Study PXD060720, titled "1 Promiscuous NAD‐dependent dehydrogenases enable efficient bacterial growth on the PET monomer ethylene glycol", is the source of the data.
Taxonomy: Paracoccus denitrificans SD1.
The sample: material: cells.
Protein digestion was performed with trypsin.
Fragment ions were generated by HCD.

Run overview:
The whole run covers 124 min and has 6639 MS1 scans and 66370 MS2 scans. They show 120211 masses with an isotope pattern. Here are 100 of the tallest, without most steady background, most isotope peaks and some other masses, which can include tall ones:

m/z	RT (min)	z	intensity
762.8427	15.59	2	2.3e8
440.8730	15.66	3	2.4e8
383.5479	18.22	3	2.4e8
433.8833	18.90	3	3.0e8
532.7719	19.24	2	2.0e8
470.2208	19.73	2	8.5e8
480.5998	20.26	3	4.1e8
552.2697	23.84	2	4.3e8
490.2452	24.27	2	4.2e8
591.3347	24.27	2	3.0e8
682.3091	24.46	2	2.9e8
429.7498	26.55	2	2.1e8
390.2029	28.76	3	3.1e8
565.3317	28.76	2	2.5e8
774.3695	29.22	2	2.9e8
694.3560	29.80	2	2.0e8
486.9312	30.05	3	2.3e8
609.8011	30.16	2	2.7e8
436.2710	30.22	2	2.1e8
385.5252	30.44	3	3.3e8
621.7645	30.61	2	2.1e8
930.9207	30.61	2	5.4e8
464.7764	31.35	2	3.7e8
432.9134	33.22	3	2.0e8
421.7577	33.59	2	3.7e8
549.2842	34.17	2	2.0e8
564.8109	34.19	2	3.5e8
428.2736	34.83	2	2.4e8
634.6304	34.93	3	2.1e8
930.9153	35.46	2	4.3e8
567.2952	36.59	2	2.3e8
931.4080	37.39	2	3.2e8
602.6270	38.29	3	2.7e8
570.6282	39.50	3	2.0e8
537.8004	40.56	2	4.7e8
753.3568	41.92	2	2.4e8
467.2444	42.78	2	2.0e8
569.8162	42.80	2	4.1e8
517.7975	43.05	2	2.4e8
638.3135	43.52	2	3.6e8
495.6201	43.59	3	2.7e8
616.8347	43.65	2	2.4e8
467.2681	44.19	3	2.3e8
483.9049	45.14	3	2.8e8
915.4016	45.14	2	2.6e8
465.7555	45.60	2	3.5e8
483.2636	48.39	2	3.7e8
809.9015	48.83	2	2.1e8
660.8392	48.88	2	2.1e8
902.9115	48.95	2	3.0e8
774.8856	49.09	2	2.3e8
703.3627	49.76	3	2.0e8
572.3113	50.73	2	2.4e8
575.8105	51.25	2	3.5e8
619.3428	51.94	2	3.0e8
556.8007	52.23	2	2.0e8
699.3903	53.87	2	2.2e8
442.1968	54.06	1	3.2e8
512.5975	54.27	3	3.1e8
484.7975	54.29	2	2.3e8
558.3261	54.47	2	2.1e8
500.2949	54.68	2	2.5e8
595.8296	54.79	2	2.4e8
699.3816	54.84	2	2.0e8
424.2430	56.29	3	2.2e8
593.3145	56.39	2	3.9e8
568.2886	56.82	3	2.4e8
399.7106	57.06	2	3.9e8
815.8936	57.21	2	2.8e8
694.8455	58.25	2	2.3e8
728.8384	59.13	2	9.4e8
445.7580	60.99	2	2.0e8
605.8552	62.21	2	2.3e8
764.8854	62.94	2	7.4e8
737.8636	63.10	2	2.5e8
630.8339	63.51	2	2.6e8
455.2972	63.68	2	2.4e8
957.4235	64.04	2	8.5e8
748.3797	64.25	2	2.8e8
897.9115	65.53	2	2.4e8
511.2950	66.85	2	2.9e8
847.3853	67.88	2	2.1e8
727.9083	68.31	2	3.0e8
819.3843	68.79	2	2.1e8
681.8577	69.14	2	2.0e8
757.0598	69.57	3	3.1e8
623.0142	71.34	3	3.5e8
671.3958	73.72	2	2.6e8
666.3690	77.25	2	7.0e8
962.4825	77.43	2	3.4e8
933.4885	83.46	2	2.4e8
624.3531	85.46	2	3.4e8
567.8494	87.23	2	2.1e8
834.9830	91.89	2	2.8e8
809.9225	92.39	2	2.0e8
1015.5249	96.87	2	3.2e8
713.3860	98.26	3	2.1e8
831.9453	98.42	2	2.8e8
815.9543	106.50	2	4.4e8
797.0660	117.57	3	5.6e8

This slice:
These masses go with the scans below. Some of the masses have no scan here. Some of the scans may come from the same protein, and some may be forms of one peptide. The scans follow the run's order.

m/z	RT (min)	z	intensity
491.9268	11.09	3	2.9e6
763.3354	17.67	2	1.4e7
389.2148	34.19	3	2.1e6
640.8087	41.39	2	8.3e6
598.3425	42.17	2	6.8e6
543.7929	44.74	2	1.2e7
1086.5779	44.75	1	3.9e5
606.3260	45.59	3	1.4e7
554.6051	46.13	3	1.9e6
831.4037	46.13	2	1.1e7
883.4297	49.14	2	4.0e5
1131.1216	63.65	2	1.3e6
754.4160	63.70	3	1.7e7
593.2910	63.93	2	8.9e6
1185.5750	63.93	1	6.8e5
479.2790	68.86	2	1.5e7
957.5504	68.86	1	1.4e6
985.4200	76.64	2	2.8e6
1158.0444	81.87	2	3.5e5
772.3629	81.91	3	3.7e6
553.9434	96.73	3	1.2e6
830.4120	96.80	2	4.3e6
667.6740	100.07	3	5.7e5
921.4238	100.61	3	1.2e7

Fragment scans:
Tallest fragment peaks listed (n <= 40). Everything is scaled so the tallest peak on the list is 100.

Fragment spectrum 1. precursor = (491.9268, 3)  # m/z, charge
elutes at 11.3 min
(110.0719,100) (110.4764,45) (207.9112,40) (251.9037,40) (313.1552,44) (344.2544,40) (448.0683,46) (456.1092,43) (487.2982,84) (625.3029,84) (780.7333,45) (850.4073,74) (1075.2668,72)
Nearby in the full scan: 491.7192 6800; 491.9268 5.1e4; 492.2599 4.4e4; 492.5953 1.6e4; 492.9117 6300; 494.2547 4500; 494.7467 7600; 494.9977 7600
Peak annotations: 487.2982 y4 | 625.3029 b7 | 313.1552 b7^2+ | 850.4073 b9 | 110.0719 immonium H
Peptide: GGGARPEPQHVVNR [60%]
Protein: Valine--tRNA ligase (valS, A1B4H8), if the peptide is right

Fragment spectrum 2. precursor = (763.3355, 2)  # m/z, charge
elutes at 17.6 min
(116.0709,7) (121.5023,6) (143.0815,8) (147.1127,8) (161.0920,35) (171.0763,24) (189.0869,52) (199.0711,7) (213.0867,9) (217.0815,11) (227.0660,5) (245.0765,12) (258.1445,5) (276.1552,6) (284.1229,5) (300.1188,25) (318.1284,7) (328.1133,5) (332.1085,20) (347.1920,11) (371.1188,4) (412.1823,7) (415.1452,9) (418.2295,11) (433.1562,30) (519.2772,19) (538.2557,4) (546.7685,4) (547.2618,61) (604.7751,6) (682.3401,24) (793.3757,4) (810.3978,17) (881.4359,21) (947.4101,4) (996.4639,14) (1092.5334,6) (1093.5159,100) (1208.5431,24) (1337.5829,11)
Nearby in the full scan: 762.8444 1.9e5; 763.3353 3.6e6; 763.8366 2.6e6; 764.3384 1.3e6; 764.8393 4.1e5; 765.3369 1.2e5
Peak annotations: none
Peptide: none found
Some peaks fit a peptide that may have been co-isolated: TSEDPNAQYTAAEK (2+), giving 147.1127 y1 | 189.0869 b2 | 276.1552 y2 | 318.1284 b3 | 347.1920 y3 | 418.2295 y4 | 433.1562 b4 | 519.2772 y5 | 682.3401 y6 | 810.3978 y7 | 881.4359 y8 | 1092.5334 y10

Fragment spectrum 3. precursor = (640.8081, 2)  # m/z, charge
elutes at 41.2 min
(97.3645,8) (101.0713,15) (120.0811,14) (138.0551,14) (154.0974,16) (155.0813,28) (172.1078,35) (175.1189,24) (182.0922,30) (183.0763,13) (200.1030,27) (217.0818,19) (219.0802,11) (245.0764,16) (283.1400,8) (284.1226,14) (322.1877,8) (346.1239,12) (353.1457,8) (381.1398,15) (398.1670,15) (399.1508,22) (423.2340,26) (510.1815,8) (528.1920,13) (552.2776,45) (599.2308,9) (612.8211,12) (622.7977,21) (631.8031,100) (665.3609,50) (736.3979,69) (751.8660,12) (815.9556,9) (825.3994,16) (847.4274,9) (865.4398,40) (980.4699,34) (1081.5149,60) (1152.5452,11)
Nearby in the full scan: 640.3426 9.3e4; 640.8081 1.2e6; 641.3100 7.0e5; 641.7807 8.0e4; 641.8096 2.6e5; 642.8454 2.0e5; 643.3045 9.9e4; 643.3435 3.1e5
Peak annotations: 175.1189 y1 | 322.1877 y2 | 423.2340 y3 | 552.2776 y4 | 665.3609 y5 | 736.3979 y6 | 865.4398 y7 | 980.4699 y8 | 1081.5149 y9 | 1152.5452 y10 | 200.1030 b2 | 847.4274 y7-H2O | 182.0922 b2-H2O | 183.0763 b2-NH3 | 283.1400 b3-H2O | 284.1226 b3-NH3 | 398.1670 b4-H2O | 399.1508 b4-NH3 | 528.1920 b5-NH3 | 599.2308 b6-NH3 | 101.0713 a1 | 172.1078 a2 | 631.8031 p-H2O^2+ | 217.0818 int. TD | 245.0764 int. DE | 346.1239 int. TDE | 120.0811 immonium F
Peptide: QATDEALETFR [99%]
Protein: Valine--tRNA ligase (valS, A1B4H8)

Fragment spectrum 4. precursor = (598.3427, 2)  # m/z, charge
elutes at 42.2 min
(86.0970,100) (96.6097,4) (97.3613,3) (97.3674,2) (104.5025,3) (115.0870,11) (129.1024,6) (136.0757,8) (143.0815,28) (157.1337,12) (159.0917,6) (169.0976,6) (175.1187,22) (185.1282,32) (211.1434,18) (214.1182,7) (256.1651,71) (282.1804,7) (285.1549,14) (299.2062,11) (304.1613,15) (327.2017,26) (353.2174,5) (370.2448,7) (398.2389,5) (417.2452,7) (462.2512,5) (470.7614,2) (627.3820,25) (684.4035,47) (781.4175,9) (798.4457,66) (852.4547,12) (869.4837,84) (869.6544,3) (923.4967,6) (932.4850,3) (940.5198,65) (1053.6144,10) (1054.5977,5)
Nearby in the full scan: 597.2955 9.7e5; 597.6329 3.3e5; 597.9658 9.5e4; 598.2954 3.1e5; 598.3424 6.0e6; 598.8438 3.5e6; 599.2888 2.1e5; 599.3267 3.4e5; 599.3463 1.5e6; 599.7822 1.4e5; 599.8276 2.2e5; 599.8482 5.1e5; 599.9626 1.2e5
Peak annotations: 175.1187 y1 | 304.1613 y2 | 417.2452 y3 | 627.3820 y5 | 684.4035 y6 | 798.4457 y7 | 869.4837 y8 | 940.5198 y9 | 470.7614 y9^2+ | 143.0815 b2 | 256.1651 b3 | 327.2017 b4 | 398.2389 b5 | 781.4175 y7-NH3 | 852.4547 y8-NH3 | 923.4967 y9-NH3 | 462.2512 y9-NH3^2+ | 115.0870 a2 | 299.2062 a4 | 370.2448 a5 | 157.1337 int. AL-CO | 185.1282 int. AL | 211.1434 int. PL | 86.0970 immonium L/I
Peptide: AALAANGPLIER [99%]
Protein: Valine--tRNA ligase (valS, A1B4H8)

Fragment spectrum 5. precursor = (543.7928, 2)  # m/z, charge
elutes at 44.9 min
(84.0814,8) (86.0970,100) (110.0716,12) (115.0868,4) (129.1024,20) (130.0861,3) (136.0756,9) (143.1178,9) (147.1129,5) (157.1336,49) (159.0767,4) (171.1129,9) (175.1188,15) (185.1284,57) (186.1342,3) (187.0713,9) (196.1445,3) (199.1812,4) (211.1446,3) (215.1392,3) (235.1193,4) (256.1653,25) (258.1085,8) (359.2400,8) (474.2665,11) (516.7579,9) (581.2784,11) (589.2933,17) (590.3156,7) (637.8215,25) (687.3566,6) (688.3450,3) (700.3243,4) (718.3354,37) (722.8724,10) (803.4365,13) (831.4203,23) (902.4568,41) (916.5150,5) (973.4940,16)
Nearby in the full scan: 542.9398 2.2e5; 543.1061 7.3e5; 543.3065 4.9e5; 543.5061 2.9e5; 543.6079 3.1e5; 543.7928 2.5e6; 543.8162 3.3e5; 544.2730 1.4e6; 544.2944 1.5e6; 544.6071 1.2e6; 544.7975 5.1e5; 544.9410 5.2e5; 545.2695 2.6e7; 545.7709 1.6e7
Peak annotations: 175.1188 y1 | 359.2400 y3 | 474.2665 y4 | 589.2933 y5 | 718.3354 y6 | 831.4203 y7 | 902.4568 y8 | 973.4940 y9 | 185.1284 b2 | 256.1653 b3 | 700.3243 y6-H2O | 157.1336 a2 | 86.0970 immonium L/I | 186.1342 b2 iso1
Peptide: LAALEDDLAR [99%]
Protein: Valine--tRNA ligase (valS, A1B4H8)

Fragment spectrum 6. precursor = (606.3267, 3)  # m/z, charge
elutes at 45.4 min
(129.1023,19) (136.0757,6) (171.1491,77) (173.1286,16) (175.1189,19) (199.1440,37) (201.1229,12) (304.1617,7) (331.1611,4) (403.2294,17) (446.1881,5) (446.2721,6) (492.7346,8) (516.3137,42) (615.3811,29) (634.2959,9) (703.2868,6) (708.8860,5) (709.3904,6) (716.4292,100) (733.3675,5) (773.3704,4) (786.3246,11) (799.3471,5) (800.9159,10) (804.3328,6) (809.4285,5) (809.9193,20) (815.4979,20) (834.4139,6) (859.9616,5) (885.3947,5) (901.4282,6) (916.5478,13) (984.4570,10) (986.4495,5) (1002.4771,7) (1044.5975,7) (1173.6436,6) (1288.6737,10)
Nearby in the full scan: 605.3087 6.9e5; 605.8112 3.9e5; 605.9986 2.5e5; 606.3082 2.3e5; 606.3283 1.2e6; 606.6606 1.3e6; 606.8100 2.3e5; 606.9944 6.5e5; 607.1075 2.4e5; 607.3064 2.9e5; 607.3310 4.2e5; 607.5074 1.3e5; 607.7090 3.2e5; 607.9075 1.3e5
Peak annotations: none
Peptide: unidentified
Some peaks fit a peptide that may have been co-isolated: VVSDKNEQTVTVLVER (3+), giving 175.1189 y1 | 199.1440 b2 | 304.1617 y2 | 403.2294 y3 | 516.3137 y4 | 615.3811 y5 | 716.4292 y6 | 815.4979 y7 | 916.5478 y8 | 1044.5975 y9 | 1173.6436 y10

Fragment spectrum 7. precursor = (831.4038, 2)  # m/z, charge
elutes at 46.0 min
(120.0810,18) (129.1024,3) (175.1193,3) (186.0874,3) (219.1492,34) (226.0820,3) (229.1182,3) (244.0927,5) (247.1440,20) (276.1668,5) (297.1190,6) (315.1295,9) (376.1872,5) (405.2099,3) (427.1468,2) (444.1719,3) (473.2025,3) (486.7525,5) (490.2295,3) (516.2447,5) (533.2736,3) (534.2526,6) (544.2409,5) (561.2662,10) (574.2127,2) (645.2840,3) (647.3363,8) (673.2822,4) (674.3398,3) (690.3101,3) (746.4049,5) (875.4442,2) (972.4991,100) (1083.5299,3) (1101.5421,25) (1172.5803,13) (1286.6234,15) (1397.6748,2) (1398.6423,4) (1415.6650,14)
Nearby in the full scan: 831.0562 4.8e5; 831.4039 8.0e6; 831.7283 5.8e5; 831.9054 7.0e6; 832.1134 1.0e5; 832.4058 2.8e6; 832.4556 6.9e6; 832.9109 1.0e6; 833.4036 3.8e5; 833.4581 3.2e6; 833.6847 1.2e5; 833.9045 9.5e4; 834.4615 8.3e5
Peak annotations: 175.1193 y1 | 276.1668 y2 | 405.2099 y3 | 534.2526 y4 | 647.3363 y5 | 746.4049 y6 | 875.4442 y7 | 972.4991 y8 | 486.7525 y8^2+ | 1101.5421 y9 | 1172.5803 y10 | 1286.6234 y11 | 1415.6650 y12 | 247.1440 b2 | 376.1872 b3 | 490.2295 b4 | 561.2662 b5 | 690.3101 b6 | 516.2447 y4-H2O | 1083.5299 y9-H2O | 1398.6423 y12-NH3 | 473.2025 b4-NH3 | 544.2409 b5-NH3 | 673.2822 b6-NH3 | 219.1492 a2 | 533.2736 a5 | 186.0874 int. NA | 226.0820 int. EN-H2O | 229.1182 int. VE | 244.0927 int. EN | 297.1190 int. ENA-H2O | 315.1295 int. ENA | 444.1719 int. ENAE | 120.0810 immonium F
Peptide: FVENAEPEVIEETR [99%]
Protein: Valine--tRNA ligase (valS, A1B4H8)

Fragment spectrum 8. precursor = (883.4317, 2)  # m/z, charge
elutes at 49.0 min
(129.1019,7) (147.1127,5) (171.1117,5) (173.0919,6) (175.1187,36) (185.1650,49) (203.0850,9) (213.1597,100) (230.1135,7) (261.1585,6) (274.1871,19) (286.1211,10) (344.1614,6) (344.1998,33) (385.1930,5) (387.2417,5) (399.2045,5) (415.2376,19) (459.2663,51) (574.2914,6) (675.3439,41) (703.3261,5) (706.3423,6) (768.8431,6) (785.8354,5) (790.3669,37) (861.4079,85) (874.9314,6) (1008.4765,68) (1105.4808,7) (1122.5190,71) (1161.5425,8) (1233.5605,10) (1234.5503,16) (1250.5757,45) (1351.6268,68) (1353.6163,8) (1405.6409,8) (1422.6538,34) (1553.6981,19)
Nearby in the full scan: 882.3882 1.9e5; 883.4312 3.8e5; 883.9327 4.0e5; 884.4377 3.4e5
Peak annotations: 175.1187 y1 | 274.1871 y2 | 459.2663 y4 | 574.2914 y5 | 675.3439 y6 | 790.3669 y7 | 861.4079 y8 | 1008.4765 y9 | 1122.5190 y10 | 1250.5757 y11 | 1351.6268 y12 | 1422.6538 y13 | 1553.6981 y14 | 213.1597 b2 | 344.1998 b3 | 415.2376 b4 | 1105.4808 y10-NH3 | 1233.5605 y11-NH3 | 1405.6409 y13-NH3 | 703.3261 y13-NH3^2+ | 768.8431 y14-NH3^2+ | 185.1650 a2 | 387.2417 a4 | 173.0919 int. AT | 203.0850 int. MA | 230.1135 int. TQ
Peptide: VLMATQNFADTDGQVR [99%]
Protein: Allergen V5/Tpx-1 family protein (Pden_1795, A1B2Z8)

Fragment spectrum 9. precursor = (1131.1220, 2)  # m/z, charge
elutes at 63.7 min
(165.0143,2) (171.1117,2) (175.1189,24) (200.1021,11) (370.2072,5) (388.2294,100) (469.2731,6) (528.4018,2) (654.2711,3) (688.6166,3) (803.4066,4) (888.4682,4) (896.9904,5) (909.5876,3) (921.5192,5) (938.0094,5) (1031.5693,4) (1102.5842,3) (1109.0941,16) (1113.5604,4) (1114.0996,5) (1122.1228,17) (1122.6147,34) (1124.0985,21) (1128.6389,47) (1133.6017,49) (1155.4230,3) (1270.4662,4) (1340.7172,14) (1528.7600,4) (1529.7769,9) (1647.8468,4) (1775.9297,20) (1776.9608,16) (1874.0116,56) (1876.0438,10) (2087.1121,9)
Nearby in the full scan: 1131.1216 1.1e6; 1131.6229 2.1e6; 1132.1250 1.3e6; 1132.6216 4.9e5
Peak annotations: 175.1189 y1 | 388.2294 y4 | 803.4066 y8 | 1128.6389 y11 | 1340.7172 y13 | 896.9904 y18^2+ | 1031.5693 y21^2+ | 200.1021 b2 | 370.2072 b4 | 469.2731 b5 | 921.5192 b10 | 1133.6017 b12 | 1874.0116 b19 | 2087.1121 b22 | 1775.9297 y18-NH3 | 888.4682 y18-NH3^2+ | 938.0094 y19-NH3^2+ | 1122.1228 p-H2O^2+ | 1122.6147 p-NH3^2+ | 171.1117 int. IG
Peptide: AQIGVPAGARPDLLVTQADAAAR [90%]
Protein: Valine--tRNA ligase (valS, A1B4H8)

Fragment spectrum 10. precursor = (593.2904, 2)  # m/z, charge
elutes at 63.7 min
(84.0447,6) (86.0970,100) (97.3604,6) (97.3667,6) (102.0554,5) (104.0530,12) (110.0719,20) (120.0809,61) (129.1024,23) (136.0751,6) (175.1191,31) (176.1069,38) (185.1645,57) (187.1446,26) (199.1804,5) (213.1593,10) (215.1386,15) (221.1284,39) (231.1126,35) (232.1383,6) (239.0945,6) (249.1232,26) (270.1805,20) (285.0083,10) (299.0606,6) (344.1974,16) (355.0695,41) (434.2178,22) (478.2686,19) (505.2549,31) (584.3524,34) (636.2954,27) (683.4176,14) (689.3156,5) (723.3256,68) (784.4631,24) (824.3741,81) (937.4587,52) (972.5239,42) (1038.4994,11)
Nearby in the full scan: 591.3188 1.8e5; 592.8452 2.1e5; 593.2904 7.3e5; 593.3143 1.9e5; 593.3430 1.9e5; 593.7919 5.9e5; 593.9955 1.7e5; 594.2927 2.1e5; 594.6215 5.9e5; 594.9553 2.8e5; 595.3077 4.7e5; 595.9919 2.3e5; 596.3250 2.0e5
Peak annotations: 175.1191 y1 | 232.1383 y2 | 434.2178 y4 | 505.2549 y5 | 636.2954 y6 | 723.3256 y7 | 824.3741 y8 | 937.4587 y9 | 1038.4994 y10 | 249.1232 b2 | 231.1126 b2-H2O | 344.1974 b3-H2O | 221.1284 a2 | 187.1446 int. TL-CO | 215.1386 int. TL | 86.0970 immonium L/I | 104.0530 immonium M | 120.0809 immonium F
Peptide: FTLTSMAAMGR [99%]
Protein: Valine--tRNA ligase (valS, A1B4H8)
Probably co-isolated: VLGMTVPQALR (2+), giving 213.1593 b2 | 270.1805 b3 | 584.3524 y5 | 683.4176 y6 | 784.4631 y7 | 972.5239 y9

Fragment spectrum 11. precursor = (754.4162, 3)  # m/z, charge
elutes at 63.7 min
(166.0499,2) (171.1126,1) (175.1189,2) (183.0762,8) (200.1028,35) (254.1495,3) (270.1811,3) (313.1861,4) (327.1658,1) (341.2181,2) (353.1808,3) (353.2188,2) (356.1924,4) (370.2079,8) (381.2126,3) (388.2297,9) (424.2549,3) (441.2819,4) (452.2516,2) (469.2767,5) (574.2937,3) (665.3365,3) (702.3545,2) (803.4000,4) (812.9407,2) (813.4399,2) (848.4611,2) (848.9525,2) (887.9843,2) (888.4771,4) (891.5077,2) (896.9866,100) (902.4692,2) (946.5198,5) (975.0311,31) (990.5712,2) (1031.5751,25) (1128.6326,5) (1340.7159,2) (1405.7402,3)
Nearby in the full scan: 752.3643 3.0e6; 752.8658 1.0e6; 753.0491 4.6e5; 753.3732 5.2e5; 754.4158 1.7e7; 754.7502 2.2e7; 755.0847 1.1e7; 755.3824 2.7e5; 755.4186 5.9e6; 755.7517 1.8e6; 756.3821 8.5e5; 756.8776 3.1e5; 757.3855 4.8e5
The same neutral mass as scan 9, at another charge and at about the same time. Shared peaks include that scan's b5, y1, y4, y8, y11, y13, y18^2+ and y21^2+.
Peak annotations: 175.1189 y1 | 388.2297 y4 | 574.2937 y6 | 702.3545 y7 | 803.4000 y8 | 902.4692 y9 | 1128.6326 y11 | 1340.7159 y13 | 812.9407 y16^2+ | 848.4611 y17^2+ | 896.9866 y18^2+ | 946.5198 y19^2+ | 975.0311 y20^2+ | 1031.5751 y21^2+ | 200.1028 b2 | 313.1861 b3 | 370.2079 b4 | 469.2767 b5 | 887.9843 y18-H2O^2+ | 888.4771 y18-NH3^2+ | 183.0762 b2-NH3 | 353.1808 b4-NH3 | 452.2516 b5-NH3 | 441.2819 a5 | 171.1126 int. IG | 254.1495 int. GVP | 270.1811 int. IGV | 813.4399 y16^2+ iso1
Peptide: AQIGVPAGARPDLLVTQADAAAR [99%]
Protein: Valine--tRNA ligase (valS, A1B4H8)

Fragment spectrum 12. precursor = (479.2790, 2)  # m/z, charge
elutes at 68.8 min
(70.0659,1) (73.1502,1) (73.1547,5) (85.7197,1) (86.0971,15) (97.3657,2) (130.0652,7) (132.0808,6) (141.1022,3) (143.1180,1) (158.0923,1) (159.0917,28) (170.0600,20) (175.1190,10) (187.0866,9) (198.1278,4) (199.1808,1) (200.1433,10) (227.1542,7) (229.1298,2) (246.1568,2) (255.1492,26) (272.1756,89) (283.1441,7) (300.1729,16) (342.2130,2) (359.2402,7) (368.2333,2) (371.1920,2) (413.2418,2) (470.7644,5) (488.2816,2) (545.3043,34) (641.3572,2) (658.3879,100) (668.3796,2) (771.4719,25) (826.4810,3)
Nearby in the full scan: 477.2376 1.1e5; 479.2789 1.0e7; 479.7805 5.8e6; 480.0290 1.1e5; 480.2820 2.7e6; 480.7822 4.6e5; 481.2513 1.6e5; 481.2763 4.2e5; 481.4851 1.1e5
Peak annotations: 175.1190 y1 | 246.1568 y2 | 359.2402 y3 | 488.2816 y4 | 545.3043 y5 | 658.3879 y6 | 771.4719 y7 | 300.1729 b2 | 158.0923 y1-NH3 | 229.1298 y2-NH3 | 342.2130 y3-NH3 | 641.3572 y6-NH3 | 272.1756 a2 | 470.7644 p-NH3^2+ | 371.1920 int. GELA | 413.2418 int. IIGE | 86.0971 immonium L/I | 159.0917 immonium W
Peptide: WIIGELAR [99%]
Protein: Valine--tRNA ligase (valS, A1B4H8)

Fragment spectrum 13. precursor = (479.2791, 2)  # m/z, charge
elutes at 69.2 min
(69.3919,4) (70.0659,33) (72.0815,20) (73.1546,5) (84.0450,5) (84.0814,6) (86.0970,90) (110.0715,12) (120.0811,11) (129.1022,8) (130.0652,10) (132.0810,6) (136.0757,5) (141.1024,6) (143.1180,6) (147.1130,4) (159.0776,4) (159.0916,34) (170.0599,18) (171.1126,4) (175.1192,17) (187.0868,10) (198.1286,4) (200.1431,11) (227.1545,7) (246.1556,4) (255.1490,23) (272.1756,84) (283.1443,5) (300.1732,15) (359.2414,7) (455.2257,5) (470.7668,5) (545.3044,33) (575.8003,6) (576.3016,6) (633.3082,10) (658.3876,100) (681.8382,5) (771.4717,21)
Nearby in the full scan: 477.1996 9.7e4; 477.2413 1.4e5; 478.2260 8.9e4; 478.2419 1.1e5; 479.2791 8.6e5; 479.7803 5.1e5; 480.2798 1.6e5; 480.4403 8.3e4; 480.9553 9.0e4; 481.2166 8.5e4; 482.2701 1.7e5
Same precursor as scan 12 and at about the same time. Shared peaks include that scan's b2, y1, y2, y3, y5, y6 and y7.
Peak annotations: 175.1192 y1 | 246.1556 y2 | 359.2414 y3 | 545.3044 y5 | 658.3876 y6 | 771.4717 y7 | 300.1732 b2 | 272.1756 a2 | 470.7668 p-NH3^2+ | 143.1180 int. IG-CO | 171.1126 int. IG | 84.0450 immonium E-H2O | 86.0970 immonium L/I | 159.0916 immonium W
Peptide: WIIGELAR [99%]
Protein: Valine--tRNA ligase (valS, A1B4H8)

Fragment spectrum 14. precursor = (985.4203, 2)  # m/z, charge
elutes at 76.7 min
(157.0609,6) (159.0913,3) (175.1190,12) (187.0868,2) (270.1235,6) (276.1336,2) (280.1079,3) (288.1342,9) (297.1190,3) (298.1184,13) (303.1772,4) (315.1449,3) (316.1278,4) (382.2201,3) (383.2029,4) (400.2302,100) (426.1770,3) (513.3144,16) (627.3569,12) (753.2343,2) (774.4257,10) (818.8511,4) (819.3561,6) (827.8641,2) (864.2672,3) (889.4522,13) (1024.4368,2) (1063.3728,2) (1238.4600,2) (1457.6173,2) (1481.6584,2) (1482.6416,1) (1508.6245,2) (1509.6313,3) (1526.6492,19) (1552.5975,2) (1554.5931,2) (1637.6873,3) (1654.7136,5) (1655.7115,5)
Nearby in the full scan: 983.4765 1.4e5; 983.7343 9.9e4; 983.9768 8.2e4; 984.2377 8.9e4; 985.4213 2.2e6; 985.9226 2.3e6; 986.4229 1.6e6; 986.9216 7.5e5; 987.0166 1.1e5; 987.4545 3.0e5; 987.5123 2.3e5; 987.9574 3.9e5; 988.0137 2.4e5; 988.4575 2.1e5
Peak annotations: none
Peptide: unassigned

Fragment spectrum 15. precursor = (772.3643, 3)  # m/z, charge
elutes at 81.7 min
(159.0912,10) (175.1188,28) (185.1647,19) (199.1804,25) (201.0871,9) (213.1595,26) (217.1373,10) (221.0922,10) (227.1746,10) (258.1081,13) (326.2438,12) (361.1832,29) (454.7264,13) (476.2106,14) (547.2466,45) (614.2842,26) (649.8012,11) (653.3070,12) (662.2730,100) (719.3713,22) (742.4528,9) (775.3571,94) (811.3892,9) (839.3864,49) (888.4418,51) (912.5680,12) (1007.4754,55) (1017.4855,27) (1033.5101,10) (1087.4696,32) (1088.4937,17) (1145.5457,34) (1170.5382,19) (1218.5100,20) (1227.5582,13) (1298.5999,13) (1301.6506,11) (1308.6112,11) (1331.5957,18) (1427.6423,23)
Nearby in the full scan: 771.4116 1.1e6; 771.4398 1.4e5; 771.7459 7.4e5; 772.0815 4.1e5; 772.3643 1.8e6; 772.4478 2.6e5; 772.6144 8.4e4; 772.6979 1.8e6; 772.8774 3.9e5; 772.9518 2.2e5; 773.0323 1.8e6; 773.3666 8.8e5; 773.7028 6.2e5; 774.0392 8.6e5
Peak annotations: 175.1188 y1 | 361.1832 y3 | 476.2106 y4 | 547.2466 y5 | 662.2730 y6 | 775.3571 y7 | 888.4418 y8 | 1017.4855 y9 | 1145.5457 y11 | 1308.6112 y12 | 653.3070 b6 | 839.3864 b7 | 1007.4754 b9 | 1170.5382 b10 | 1227.5582 b11 | 614.2842 b11^2+ | 1298.5999 b12 | 649.8012 b12^2+ | 1427.6423 b13 | 217.1373 a2 | 811.3892 a7 | 185.1647 int. LV-CO | 199.1804 int. LI-CO | 201.0871 int. AE | 213.1595 int. LV | 221.0922 int. YG | 227.1746 int. LI | 258.1081 int. GAE | 159.0912 immonium W
Peptide: MLVHGDWPAYGAELIDADADR [99%]
Protein: Valine--tRNA ligase (valS, A1B4H8)

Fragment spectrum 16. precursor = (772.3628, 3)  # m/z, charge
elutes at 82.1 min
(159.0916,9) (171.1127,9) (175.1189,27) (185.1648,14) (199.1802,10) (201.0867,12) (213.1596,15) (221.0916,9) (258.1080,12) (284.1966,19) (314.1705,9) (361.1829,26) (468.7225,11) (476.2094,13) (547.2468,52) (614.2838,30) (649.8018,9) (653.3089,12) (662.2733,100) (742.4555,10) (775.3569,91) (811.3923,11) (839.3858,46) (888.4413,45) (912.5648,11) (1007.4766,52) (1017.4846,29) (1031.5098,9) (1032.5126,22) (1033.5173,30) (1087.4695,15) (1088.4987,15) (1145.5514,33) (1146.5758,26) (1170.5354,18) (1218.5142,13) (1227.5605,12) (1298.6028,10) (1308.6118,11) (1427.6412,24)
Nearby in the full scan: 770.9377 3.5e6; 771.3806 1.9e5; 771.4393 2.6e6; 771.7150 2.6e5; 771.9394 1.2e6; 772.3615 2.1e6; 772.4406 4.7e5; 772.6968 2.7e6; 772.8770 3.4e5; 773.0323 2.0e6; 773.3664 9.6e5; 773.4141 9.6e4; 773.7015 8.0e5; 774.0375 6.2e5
Same precursor as scan 15 and at about the same time. The peaks in common include that scan's y4, y5, y6, y7, y8, y9, y11 and y12.
Peak annotations: 175.1189 y1 | 361.1829 y3 | 476.2094 y4 | 547.2468 y5 | 662.2733 y6 | 775.3569 y7 | 888.4413 y8 | 1017.4846 y9 | 1145.5514 y11 | 1308.6118 y12 | 653.3089 b6 | 839.3858 b7 | 468.7225 b8^2+ | 1007.4766 b9 | 1170.5354 b10 | 1227.5605 b11 | 614.2838 b11^2+ | 1298.6028 b12 | 649.8018 b12^2+ | 1427.6412 b13 | 811.3923 a7 | 185.1648 int. LV-CO | 201.0867 int. AE | 213.1596 int. LV | 221.0916 int. YG | 258.1080 int. GAE | 314.1705 int. AEL | 159.0916 immonium W
Peptide: MLVHGDWPAYGAELIDADADR [99%]
Protein: Valine--tRNA ligase (valS, A1B4H8)

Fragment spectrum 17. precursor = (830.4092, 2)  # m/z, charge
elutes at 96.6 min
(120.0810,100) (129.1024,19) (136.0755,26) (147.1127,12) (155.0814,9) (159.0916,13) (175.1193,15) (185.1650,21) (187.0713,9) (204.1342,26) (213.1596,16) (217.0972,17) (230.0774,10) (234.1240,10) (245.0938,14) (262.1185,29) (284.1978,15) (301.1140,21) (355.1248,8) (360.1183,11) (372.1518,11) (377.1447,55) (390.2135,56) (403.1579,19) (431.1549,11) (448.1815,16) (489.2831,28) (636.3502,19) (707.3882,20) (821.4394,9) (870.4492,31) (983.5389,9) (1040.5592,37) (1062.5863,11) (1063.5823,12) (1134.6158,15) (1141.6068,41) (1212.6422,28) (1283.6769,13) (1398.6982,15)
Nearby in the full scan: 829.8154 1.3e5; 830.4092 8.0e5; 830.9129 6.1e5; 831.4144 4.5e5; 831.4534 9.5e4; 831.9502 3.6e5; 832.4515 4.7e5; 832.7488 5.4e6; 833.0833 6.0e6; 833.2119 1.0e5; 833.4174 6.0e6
Peak annotations: 147.1127 y1 | 204.1342 y2 | 390.2135 y3 | 489.2831 y4 | 636.3502 y5 | 707.3882 y6 | 870.4492 y7 | 983.5389 y8 | 1040.5592 y9 | 1141.6068 y10 | 1212.6422 y11 | 1283.6769 y12 | 1398.6982 y13 | 262.1185 b2 | 377.1447 b3 | 448.1815 b4 | 129.1024 y1-H2O | 245.0938 b2-NH3 | 360.1183 b3-NH3 | 431.1549 b4-NH3 | 234.1240 a2 | 187.0713 int. DA | 230.0774 int. ND | 301.1140 int. NDA | 372.1518 int. NDAA | 120.0810 immonium F | 136.0755 immonium Y | 159.0916 immonium W
Peptide: FNDAATGLYAFVWGK [99%]
Protein: Valine--tRNA ligase (valS, A1B4H8)

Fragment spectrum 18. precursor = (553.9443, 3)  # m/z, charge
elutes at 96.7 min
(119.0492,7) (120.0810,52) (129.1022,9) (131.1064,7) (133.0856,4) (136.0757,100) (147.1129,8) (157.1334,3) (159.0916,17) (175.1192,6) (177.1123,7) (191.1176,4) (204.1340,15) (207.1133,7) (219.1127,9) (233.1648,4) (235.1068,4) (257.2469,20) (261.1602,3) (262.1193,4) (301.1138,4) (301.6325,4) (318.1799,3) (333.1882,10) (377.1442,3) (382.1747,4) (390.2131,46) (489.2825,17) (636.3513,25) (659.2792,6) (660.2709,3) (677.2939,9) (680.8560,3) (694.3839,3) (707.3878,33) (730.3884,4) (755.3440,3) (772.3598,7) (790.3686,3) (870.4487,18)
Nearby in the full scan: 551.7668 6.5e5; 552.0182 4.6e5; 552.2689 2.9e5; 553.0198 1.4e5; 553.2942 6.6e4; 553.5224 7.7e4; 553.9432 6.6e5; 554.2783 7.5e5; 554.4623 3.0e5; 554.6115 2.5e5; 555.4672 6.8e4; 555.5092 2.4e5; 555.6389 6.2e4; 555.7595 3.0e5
The same neutral mass as scan 17, in a different charge state and at about the same time. Shared peaks include that scan's b3, y1, y2, y3, y4, y5, y6 and y7.
Peak annotations: 147.1129 y1 | 204.1340 y2 | 390.2131 y3 | 489.2825 y4 | 636.3513 y5 | 707.3878 y6 | 870.4487 y7 | 262.1193 b2 | 377.1442 b3 | 677.2939 b7 | 790.3686 b8 | 129.1022 y1-H2O | 659.2792 b7-H2O | 772.3598 b8-H2O | 191.1176 int. AF-CO | 207.1133 int. YA-CO | 219.1127 int. AF | 235.1068 int. YA | 301.1138 int. NDA | 318.1799 int. AFV | 382.1747 int. YAF | 120.0810 immonium F | 136.0757 immonium Y | 159.0916 immonium W
Peptide: FNDAATGLYAFVWGK [99%]
Protein: Valine--tRNA ligase (valS, A1B4H8)

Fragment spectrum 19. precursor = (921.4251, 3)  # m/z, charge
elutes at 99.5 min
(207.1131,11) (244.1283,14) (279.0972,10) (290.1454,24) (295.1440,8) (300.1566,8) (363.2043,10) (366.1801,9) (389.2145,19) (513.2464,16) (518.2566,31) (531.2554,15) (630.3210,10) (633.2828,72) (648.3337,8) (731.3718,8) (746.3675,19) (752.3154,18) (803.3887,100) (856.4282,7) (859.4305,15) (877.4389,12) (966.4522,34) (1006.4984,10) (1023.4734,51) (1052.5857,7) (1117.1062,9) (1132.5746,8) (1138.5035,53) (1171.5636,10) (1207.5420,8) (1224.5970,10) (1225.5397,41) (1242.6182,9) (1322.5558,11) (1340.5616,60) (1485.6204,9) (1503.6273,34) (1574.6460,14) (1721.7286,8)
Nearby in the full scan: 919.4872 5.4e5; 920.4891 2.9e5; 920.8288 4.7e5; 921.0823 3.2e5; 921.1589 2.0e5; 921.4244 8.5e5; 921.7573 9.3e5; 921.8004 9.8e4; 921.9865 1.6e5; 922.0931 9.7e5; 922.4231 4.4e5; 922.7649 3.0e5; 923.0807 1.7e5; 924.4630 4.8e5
Peak annotations: none
Peptide: unknown

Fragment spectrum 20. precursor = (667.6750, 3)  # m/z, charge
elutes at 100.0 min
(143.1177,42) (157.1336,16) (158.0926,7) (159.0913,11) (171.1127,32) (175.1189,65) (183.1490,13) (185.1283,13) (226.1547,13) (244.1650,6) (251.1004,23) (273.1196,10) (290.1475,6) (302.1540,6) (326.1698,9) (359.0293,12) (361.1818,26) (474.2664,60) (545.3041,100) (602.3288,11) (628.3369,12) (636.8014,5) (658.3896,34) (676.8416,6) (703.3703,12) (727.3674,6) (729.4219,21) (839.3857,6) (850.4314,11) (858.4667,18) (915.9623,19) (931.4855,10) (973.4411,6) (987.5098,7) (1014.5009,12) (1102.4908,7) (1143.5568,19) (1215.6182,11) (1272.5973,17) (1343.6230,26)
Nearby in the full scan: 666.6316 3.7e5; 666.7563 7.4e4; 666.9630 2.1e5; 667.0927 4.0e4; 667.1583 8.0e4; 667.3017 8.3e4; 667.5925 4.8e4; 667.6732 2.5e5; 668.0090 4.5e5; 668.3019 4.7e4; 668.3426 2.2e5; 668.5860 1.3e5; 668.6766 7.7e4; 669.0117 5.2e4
Peak annotations: 175.1189 y1 | 290.1475 y2 | 361.1818 y3 | 474.2664 y4 | 545.3041 y5 | 658.3896 y6 | 729.4219 y7 | 858.4667 y8 | 987.5098 y9 | 1215.6182 y11 | 676.8416 y12^2+ | 727.3674 y13^2+ | 850.4314 y15^2+ | 915.9623 y16^2+ | 171.1127 b2 | 302.1540 b3 | 1014.5009 b9 | 1143.5568 b10 | 1272.5973 b11 | 636.8014 b11^2+ | 1343.6230 b12 | 158.0926 y1-NH3 | 273.1196 y2-NH3 | 143.1177 a2 | 157.1336 int. AI-CO | 185.1283 int. AI
Peptide: AVMFVTHDLEEAIALADR [99%]
Protein: ABC transporter related protein (Pden_4883, A1BBP9)

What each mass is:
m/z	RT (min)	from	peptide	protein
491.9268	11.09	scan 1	GGGARPEPQHVVNR (uncertain)	valS, if the peptide is right
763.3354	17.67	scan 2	no label	-
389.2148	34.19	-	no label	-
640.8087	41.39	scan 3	QATDEALETFR	valS
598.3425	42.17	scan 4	AALAANGPLIER	valS
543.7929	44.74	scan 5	LAALEDDLAR	valS
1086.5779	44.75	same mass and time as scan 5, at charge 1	LAALEDDLAR	valS
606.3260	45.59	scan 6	no label	-
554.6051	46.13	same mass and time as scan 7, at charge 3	FVENAEPEVIEETR	valS
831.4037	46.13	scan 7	FVENAEPEVIEETR	valS
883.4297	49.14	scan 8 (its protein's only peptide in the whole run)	VLMATQNFADTDGQVR	Allergen V5/Tpx-1 family protein (A1B2Z8) (rests on one peptide)
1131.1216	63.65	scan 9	AQIGVPAGARPDLLVTQADAAAR	valS
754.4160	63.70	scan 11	AQIGVPAGARPDLLVTQADAAAR	valS
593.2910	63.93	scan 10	FTLTSMAAMGR	valS
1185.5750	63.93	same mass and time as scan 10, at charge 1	FTLTSMAAMGR	valS
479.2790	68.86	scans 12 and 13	WIIGELAR	valS
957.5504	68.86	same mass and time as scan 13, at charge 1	WIIGELAR	valS
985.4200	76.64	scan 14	no label	-
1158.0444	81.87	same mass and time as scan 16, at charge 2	MLVHGDWPAYGAELIDADADR	valS
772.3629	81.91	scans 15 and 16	MLVHGDWPAYGAELIDADADR	valS
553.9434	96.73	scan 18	FNDAATGLYAFVWGK	valS
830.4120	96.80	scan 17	FNDAATGLYAFVWGK	valS
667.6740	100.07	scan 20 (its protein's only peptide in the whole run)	AVMFVTHDLEEAIALADR	ABC transporter related protein (A1BBP9) (rests on one peptide)
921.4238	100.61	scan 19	no label	-

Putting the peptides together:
- Scans 3, 4, 5, 7, 9, 10, 11, 12, 13, 15, 16, 17 and 18: 9 peptides of Valine--tRNA ligase (valS, A1B4H8). These scans cover residues 708-718, 765-772, 775-800, 857-877, 894-928, 994-1007 and 1010-1019 of its 1030 residues. Scan 1 may belong here too.